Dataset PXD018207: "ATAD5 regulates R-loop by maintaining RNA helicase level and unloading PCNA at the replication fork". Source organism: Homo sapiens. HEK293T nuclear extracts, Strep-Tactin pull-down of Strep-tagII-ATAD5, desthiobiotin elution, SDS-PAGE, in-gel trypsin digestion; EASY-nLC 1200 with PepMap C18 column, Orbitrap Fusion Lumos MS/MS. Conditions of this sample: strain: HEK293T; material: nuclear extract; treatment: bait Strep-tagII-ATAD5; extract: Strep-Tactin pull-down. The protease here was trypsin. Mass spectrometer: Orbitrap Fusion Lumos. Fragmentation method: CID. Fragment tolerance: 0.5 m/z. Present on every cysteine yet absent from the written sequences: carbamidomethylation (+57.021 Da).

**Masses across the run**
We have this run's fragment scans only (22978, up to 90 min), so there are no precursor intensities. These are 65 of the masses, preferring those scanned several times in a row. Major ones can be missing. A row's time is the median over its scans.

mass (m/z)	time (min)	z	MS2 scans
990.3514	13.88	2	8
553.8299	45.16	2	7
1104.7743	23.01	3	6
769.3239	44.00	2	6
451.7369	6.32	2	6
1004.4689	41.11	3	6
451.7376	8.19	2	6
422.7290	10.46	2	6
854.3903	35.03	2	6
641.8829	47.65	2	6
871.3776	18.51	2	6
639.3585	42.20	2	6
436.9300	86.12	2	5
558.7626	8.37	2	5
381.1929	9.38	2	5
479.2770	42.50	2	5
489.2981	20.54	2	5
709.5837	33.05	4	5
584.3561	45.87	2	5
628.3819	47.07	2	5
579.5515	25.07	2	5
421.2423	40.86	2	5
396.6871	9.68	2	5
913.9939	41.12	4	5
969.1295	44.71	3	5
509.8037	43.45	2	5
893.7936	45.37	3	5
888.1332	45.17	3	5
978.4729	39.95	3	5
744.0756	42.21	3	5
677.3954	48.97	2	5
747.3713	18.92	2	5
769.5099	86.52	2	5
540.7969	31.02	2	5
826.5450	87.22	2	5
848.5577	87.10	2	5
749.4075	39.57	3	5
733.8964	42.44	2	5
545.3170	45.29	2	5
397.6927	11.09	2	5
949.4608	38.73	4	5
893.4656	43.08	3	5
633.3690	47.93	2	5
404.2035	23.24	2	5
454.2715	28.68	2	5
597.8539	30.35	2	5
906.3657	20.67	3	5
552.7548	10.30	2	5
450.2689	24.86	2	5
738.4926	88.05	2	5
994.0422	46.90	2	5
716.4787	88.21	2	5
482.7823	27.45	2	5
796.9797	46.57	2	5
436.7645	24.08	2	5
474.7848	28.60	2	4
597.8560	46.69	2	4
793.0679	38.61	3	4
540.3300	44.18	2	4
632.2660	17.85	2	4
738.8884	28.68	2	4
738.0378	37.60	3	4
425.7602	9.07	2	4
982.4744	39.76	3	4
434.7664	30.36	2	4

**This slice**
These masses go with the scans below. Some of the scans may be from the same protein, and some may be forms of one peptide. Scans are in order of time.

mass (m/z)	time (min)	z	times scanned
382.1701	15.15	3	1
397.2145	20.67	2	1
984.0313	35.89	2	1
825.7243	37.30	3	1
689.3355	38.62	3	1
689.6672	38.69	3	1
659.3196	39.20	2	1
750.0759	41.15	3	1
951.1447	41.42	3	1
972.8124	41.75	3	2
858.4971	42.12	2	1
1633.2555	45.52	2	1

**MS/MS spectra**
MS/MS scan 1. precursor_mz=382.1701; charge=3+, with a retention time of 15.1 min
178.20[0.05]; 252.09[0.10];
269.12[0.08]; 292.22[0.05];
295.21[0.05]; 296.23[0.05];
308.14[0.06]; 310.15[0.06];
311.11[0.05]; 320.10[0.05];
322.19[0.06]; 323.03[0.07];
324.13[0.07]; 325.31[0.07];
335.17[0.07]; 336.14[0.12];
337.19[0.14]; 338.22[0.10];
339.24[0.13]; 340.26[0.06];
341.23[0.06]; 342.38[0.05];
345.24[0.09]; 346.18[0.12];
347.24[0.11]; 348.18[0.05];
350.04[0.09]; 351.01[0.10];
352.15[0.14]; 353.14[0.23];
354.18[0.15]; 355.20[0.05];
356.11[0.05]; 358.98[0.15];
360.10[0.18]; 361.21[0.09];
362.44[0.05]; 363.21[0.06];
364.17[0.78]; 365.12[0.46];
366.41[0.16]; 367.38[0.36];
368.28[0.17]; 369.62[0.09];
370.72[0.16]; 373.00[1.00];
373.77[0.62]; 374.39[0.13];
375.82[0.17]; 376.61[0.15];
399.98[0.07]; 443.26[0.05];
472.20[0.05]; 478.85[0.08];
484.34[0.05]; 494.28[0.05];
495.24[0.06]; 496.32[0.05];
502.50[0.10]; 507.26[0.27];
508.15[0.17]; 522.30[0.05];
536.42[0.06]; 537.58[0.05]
Likeliest peptide: TSDPTM(+15.99)SSFR
Est. probability: 0.90
From: Collagen alpha-1(XII) chain (COL12A1, Q99715)
Fragment ions: 373.00 = y_6 2+; 478.85 = y_8 2+

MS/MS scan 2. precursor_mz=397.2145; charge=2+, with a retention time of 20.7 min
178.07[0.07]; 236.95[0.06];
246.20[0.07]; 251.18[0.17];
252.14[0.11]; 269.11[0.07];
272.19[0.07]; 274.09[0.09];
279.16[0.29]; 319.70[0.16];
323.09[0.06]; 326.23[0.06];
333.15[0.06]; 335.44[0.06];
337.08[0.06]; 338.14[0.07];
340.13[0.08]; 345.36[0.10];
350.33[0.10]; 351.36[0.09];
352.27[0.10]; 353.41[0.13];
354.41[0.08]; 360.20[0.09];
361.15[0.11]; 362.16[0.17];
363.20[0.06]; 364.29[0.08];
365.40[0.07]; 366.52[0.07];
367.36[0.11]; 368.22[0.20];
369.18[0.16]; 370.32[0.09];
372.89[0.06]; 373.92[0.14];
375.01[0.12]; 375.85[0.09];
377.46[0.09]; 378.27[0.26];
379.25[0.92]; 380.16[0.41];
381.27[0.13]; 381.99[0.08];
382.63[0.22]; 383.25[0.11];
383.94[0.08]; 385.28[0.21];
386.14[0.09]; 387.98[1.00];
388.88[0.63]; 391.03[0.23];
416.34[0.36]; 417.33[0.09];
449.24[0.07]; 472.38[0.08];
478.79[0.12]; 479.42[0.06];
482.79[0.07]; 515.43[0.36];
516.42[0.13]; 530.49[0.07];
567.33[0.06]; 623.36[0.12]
Likeliest peptide: DYVAVAR
Est. probability: 0.75
From: DNA-dependent protein kinase catalytic subunit (PRKDC, P78527), if the peptide is right
Fragment ions: 246.20 = y_2; 251.18 = a_2; 279.16 = b_2; 345.36 = y_3; 350.33 = a_3; 360.20 = b_3-H2O; 378.27 = b_3; 387.98 = prec-H2O 2+; 416.34 = y_4; 417.33 = y_4 isotope; 449.24 = b_4; 515.43 = y_5; 516.42 = y_5 isotope

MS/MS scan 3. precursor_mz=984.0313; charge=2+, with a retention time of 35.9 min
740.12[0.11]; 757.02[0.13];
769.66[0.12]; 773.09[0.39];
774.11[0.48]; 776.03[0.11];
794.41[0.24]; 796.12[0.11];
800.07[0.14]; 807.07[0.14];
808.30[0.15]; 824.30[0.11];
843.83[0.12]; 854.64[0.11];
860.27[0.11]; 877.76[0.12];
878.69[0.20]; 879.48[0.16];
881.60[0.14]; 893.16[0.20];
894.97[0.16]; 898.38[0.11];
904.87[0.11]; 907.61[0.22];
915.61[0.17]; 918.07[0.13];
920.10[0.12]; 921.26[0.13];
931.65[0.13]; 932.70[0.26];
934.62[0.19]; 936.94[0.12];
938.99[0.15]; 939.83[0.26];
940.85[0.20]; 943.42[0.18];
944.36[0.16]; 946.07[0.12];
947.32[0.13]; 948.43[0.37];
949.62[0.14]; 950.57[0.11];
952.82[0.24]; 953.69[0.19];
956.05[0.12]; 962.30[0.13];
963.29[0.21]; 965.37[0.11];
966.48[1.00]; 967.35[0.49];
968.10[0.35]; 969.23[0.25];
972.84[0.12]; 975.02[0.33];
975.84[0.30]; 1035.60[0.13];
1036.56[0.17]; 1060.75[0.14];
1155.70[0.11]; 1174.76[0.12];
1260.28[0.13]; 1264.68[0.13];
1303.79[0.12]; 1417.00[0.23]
Likeliest peptide: unknown

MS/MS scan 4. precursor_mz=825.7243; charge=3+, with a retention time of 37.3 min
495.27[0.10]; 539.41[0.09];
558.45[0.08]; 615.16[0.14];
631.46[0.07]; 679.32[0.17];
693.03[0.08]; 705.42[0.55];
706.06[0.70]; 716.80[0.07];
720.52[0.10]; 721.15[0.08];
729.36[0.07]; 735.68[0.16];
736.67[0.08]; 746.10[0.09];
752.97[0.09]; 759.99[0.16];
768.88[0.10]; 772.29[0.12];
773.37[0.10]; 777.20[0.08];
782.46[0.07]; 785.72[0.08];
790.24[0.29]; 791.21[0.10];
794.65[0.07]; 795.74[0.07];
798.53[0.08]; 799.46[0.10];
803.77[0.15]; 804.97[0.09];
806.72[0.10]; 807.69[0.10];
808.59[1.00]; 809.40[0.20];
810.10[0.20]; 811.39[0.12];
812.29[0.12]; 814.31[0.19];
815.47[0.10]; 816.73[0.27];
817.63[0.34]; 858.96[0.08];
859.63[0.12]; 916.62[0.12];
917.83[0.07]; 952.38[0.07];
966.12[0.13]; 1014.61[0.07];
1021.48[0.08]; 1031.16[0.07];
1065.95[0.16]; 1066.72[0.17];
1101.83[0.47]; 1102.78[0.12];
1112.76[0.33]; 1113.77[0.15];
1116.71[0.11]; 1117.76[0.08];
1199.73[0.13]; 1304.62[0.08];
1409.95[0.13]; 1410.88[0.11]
Likeliest peptide: CLAAEDVVFIGPDTHAIQ(+0.98)AM(+15.99)GDK
Est. probability: 0.45
From: Propionyl-CoA carboxylase alpha chain, mitochondrial (PCCA, P05165), if the peptide is right
Fragment ions: 679.32 = y_13 2+; 858.96 = y_16 2+; 966.12 = y_18 2+; 1021.48 = y_19-H2O 2+; 1065.95 = y_20 2+; 1101.83 = y_21 2+

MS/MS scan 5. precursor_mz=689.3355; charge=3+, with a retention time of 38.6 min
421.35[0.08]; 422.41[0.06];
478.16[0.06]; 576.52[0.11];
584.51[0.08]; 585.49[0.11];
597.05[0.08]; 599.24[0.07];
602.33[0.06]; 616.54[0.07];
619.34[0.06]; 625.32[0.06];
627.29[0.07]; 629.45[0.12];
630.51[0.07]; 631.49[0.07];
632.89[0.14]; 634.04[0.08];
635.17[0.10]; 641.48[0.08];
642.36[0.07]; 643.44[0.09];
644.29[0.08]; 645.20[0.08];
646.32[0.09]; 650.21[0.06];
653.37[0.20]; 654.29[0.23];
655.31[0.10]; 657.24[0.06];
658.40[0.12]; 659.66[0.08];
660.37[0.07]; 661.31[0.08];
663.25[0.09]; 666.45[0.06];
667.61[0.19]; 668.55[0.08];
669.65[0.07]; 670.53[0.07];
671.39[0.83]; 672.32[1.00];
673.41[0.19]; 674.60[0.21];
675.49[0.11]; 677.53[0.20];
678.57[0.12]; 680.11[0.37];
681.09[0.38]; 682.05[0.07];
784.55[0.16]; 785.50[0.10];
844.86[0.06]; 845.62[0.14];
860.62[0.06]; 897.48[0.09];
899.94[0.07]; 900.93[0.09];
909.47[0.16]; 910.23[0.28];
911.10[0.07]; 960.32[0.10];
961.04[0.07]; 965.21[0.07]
Likeliest peptide: FTENTRFCLICNYLSK
Est. probability: 0.90
From: Replication factor C subunit 5 (RFC5, P40937)
Fragment ions: 585.49 = b_9 2+; 784.55 = y_6; 785.50 = y_6 isotope; 860.62 = b_13 2+; 897.48 = y_7; 909.47 = y_14 2+; 960.32 = y_15 2+ or b_15 2+

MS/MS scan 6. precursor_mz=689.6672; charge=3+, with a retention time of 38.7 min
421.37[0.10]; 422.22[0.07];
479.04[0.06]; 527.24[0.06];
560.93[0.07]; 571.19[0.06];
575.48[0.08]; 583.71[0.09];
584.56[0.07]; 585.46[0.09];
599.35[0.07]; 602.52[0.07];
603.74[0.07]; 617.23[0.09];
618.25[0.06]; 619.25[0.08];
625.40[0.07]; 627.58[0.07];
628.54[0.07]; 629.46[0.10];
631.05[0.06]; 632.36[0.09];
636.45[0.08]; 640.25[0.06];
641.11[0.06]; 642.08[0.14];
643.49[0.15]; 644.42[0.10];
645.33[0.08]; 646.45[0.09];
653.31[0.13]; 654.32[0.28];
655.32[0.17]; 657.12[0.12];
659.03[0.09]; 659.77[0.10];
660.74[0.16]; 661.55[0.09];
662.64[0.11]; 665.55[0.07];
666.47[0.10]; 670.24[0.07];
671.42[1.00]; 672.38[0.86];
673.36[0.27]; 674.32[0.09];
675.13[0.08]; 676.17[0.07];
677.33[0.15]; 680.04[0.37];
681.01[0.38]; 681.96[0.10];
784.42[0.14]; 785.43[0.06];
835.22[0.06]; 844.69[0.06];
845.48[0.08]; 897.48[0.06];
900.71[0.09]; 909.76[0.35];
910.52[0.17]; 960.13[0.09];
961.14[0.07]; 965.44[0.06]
Likeliest peptide: FTENTRFCLICNYLSK via the M+1 peak
Est. probability: 0.30
From: Replication factor C subunit 5 (RFC5, P40937), if the peptide is right
Fragment ions: 585.46 = b_9 2+; 642.08 = b_10 2+; 659.77 = y_10 2+; 784.42 = y_6; 785.43 = y_6 isotope; 897.48 = y_7; 909.76 = y_14 2+; 960.13 = y_15 2+

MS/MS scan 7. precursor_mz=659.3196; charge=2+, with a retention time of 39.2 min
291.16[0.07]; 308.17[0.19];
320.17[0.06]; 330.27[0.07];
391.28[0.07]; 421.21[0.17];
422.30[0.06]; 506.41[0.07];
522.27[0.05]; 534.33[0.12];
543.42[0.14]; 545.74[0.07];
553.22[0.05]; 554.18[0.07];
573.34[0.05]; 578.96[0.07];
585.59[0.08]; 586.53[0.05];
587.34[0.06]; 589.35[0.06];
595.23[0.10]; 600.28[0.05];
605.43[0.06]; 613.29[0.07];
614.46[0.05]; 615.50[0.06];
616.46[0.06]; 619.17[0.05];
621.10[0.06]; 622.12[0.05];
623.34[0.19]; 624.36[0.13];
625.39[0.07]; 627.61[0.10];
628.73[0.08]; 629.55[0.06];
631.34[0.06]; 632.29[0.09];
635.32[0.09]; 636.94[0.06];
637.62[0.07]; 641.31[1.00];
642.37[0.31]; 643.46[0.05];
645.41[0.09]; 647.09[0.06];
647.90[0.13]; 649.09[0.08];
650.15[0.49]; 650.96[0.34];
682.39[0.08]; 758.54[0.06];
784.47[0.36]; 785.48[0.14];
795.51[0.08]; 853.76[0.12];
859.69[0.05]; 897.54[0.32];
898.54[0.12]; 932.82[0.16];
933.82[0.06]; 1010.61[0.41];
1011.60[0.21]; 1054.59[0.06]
Likeliest peptide: FCLICNYLSK
Est. probability: 0.99
From: Replication factor C subunit 5 (RFC5, P40937)
Fragment ions: 308.17 = b_2; 330.27 = y_3-NH3; 421.21 = b_3; 422.30 = b_3 isotope; 534.33 = b_4; 624.36 = y_5; 625.39 = y_5 isotope; 650.15 = prec-H2O 2+; 784.47 = y_6; 785.48 = y_6 isotope; 897.54 = y_7; 898.54 = y_7 isotope; 1010.61 = y_8; 1011.60 = y_8 isotope

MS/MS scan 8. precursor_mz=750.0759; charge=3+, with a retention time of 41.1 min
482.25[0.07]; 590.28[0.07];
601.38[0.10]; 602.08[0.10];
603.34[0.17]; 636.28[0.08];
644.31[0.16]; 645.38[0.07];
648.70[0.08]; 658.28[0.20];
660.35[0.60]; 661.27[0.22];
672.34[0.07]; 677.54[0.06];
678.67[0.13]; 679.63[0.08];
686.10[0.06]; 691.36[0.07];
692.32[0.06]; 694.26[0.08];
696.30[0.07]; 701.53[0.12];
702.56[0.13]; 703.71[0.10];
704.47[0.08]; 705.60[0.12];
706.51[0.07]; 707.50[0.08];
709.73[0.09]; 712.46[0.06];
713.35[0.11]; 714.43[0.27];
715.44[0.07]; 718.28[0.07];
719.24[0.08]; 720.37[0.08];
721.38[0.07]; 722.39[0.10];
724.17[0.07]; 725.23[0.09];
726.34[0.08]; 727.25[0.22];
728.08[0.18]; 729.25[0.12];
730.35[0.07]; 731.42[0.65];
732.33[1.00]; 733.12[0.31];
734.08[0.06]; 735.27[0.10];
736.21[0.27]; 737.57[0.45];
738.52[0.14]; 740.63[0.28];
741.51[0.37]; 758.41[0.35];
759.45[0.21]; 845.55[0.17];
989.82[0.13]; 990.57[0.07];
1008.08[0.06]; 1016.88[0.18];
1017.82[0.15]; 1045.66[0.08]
Likeliest peptide: RIDLSRISLESSASLEGSLSK
Est. probability: 0.90
From: C-myc promoter-binding protein (DENND4A, Q7Z401)
Fragment ions: 603.34 = y_6-NH3; 660.35 = y_19 3+; 741.51 = b_6; 758.41 = b_14 2+; 1008.08 = b_19 2+

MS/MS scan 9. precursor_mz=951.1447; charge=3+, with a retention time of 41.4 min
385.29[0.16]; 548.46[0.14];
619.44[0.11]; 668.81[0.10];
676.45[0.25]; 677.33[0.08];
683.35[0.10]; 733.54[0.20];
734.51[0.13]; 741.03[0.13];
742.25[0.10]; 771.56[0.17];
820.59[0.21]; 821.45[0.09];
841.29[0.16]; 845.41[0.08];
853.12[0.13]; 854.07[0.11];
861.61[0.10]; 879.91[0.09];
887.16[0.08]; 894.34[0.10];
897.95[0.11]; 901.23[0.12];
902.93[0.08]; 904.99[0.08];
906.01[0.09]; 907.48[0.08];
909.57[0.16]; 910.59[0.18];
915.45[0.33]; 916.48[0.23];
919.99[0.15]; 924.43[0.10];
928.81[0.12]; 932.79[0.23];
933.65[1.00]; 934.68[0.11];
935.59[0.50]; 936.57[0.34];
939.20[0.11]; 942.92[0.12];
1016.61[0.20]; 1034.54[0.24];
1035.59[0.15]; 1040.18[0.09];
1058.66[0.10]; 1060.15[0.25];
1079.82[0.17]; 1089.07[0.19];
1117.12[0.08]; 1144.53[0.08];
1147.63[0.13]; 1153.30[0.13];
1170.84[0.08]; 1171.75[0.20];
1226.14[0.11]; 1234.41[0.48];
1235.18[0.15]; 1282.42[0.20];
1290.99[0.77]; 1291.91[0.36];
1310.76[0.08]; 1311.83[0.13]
Likeliest peptide: AQEIAM(+15.99)QNRLPCIYLVDSGGAYLPR
Est. probability: 0.99
From: Methylcrotonoyl-CoA carboxylase beta chain, mitochondrial (MCCC2, Q9HCC0)
Fragment ions: 385.29 = y_3; 548.46 = y_4; 619.44 = y_5; 676.45 = y_6; 677.33 = y_6 isotope; 733.54 = y_7; 771.56 = b_13 2+; 820.59 = y_8; 821.45 = y_8 isotope; 841.29 = y_15 2+; 853.12 = b_14 2+; 909.57 = b_15 2+; 935.59 = y_9; 936.57 = y_9 isotope; 1016.61 = b_17 2+ or y_10-H2O; 1034.54 = y_10; 1035.59 = y_10 isotope; 1058.66 = b_9; 1060.15 = b_18 2+; 1079.82 = b_19-H2O 2+; 1117.12 = b_20 2+; 1147.63 = y_11; 1171.75 = b_10; 1234.41 = b_22 2+; 1290.99 = b_23 2+; 1310.76 = y_12

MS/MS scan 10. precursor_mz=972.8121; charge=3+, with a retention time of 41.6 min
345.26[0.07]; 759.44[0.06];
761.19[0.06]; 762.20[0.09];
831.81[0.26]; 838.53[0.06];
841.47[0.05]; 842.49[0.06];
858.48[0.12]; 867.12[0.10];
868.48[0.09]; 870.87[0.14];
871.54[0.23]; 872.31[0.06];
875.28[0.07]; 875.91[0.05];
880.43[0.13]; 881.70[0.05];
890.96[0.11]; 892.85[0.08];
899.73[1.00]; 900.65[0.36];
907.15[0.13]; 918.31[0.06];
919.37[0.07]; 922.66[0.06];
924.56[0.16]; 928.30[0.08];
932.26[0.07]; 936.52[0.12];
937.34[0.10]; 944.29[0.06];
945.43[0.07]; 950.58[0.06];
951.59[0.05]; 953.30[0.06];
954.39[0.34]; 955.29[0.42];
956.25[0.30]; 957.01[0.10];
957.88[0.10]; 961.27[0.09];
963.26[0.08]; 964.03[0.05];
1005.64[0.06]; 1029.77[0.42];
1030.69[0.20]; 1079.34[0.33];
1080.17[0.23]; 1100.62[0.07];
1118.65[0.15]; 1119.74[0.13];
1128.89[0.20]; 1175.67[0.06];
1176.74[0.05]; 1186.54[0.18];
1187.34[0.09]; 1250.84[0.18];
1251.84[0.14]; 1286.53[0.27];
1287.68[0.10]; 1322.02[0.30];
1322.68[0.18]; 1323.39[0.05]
Likeliest peptide: CLAAEDVVFIGPDTHAIQ(+0.98)AMGDKIESK
Est. probability: 0.55
Alternatives: CLAAEDVVFIGPDTHAIQAMGDKIESK via the M+1 peak - 0.20
From: Propionyl-CoA carboxylase alpha chain, mitochondrial (PCCA, P05165), if the peptide is right
Fragment ions, taking the likeliest candidate: 858.48 = b_8; 871.54 = y_16 2+; 890.96 = y_17-H2O 2+; 899.73 = y_17 2+; 924.56 = b_26 3+; 1029.77 = y_19 2+; 1079.34 = y_20 2+; 1100.62 = b_10-H2O; 1118.65 = b_10; 1119.74 = b_10 isotope; 1175.67 = b_11; 1176.74 = b_11 isotope; 1186.54 = y_22 2+; 1286.53 = y_24 2+; 1322.02 = y_25 2+

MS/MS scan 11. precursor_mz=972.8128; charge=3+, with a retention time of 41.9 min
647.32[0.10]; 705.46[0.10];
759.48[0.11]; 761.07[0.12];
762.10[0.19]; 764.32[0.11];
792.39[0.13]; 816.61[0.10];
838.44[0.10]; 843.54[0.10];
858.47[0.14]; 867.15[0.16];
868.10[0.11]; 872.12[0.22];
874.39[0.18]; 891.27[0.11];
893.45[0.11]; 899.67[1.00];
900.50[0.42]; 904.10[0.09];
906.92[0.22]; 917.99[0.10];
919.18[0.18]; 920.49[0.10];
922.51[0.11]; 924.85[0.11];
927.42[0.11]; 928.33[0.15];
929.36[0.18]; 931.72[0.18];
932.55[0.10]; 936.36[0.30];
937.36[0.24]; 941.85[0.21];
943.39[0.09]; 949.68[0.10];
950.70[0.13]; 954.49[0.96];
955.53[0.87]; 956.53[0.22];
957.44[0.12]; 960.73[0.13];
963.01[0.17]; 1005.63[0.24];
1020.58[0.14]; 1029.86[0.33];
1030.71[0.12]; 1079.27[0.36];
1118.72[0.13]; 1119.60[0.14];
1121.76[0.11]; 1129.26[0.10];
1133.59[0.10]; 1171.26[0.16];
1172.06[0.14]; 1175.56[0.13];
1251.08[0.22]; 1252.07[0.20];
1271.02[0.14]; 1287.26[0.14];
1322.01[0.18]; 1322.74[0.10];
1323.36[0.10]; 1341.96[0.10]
Likeliest peptide: CLAAEDVVFIGPDTHAIQ(+0.98)AMGDKIESK
Est. probability: 0.55
Alternatives: CLAAEDVVFIGPDTHAIQAMGDKIESK via the M+1 peak - 0.15
From: Propionyl-CoA carboxylase alpha chain, mitochondrial (PCCA, P05165), if the peptide is right
Fragment ions, taking the likeliest candidate: 759.48 = b_7 or y_7-NH3; 858.47 = b_8; 899.67 = y_17 2+; 1005.63 = b_19 2+ or b_9; 1029.86 = y_19 2+; 1079.27 = y_20 2+; 1129.26 = y_21 2+; 1175.56 = b_11; 1251.08 = y_23 2+

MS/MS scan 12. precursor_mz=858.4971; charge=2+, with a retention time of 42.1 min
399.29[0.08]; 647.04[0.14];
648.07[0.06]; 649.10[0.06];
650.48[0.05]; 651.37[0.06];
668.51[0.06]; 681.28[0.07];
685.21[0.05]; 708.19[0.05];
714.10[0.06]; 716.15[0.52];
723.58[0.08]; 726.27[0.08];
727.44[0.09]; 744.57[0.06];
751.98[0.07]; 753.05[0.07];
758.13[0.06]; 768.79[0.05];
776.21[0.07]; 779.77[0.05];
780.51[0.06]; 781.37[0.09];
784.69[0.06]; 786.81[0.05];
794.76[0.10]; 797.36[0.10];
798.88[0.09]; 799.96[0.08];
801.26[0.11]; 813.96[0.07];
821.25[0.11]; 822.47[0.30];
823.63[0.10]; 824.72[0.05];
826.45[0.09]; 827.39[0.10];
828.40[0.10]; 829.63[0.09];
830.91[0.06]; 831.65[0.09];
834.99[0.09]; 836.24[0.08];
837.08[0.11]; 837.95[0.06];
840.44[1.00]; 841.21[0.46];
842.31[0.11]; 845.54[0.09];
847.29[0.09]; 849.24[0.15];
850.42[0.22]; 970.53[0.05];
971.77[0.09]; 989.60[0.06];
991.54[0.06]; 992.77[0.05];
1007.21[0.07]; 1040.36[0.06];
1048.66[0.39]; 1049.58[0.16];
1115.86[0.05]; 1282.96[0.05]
Likeliest peptide: GIDIIRGPILSFASTR
Est. probability: 0.99
From: Replication factor C subunit 5 (RFC5, P40937)
Fragment ions: 399.29 = b_4; 716.15 = y_13 2+; 781.37 = y_7; 822.47 = b_8; 823.63 = b_8 isotope; 849.24 = prec-H2O 2+; 991.54 = y_9; 1048.66 = y_10 or b_10

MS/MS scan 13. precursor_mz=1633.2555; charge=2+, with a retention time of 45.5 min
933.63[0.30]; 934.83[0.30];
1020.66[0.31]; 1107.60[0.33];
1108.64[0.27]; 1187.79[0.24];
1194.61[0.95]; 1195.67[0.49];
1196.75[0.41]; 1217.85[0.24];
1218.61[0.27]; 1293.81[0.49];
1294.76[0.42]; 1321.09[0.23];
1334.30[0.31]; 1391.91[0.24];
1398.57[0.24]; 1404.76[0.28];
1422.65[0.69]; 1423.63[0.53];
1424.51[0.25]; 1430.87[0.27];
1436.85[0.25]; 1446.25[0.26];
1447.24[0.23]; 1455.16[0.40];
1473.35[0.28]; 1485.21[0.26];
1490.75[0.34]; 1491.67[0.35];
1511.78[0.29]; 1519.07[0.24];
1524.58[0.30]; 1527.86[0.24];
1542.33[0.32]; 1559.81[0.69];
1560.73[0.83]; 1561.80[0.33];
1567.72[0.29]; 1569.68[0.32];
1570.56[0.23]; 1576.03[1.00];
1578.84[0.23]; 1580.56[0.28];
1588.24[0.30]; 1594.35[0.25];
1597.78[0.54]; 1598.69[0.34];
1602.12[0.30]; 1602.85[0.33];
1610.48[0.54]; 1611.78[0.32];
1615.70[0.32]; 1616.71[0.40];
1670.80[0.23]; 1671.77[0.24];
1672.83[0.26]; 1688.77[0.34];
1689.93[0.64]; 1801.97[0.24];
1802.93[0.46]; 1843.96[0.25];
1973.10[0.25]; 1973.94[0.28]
Likeliest peptide: DIENQYETQ(+0.98)ITQIEHEVSSSGQEVQSSAK
Est. probability: 0.35
Alternatives: DIEN(+0.98)QYETQITQIEHEVSSSGQEVQSSAK - 0.30; DIENQ(+0.98)YETQITQIEHEVSSSGQEVQSSAK - 0.15; DIENQYETQITQ(+0.98)IEHEVSSSGQEVQSSAK - 0.15
From: Keratin, type I cytoskeletal 9 (KRT9, P35527) (or a close relative), a common contaminant
Fragment ions, taking the likeliest candidate: 933.63 = y_9; 1020.66 = y_10; 1107.60 = y_11; 1108.64 = y_11 isotope; 1187.79 = y_22 2+; 1194.61 = y_12; 1195.67 = y_12 isotope; 1218.61 = b_10-NH3; 1293.81 = y_13; 1294.76 = y_13 isotope; 1404.76 = y_14-H2O; 1422.65 = y_14; 1423.63 = y_14 isotope; 1559.81 = y_15; 1560.73 = b_13-NH3; 1561.80 = b_13-NH3 isotope; 1576.03 = y_28 2+; 1670.80 = y_16-H2O; 1688.77 = y_16; 1801.97 = y_17; 1843.96 = b_15

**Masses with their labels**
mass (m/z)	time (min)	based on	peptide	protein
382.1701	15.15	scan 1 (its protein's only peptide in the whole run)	TSDPTM(+15.99)SSFR	COL12A1 (rests on one peptide)
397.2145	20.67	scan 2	DYVAVAR (uncertain)	PRKDC, if the peptide is right
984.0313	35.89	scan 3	unlabelled	-
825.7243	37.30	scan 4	CLAAEDVVFIGPDTHAIQ(+0.98)AM(+15.99)GDK (only a guess)	PCCA, if the peptide is right
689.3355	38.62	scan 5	FTENTRFCLICNYLSK	RFC5
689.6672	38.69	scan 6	FTENTRFCLICNYLSK via the M+1 peak (only a guess)	RFC5, if the peptide is right
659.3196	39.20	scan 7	FCLICNYLSK	RFC5
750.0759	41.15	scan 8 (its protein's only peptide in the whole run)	RIDLSRISLESSASLEGSLSK	DENND4A (rests on one peptide)
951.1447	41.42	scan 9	AQEIAM(+15.99)QNRLPCIYLVDSGGAYLPR	MCCC2
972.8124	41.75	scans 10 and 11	CLAAEDVVFIGPDTHAIQ(+0.98)AMGDKIESK (uncertain)	PCCA, if the peptide is right
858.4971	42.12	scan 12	GIDIIRGPILSFASTR	RFC5
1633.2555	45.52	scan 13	DIENQYETQ(+0.98)ITQIEHEVSSSGQEVQSSAK (site uncertain)	KRT9 (or a close relative), a contaminant

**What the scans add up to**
- Scans 5, 7 and 12: 3 peptides of Replication factor C subunit 5 (RFC5, P40937). These scans cover residues 97-112 and 145-160 of its 340 residues. Scan 6 may belong here too.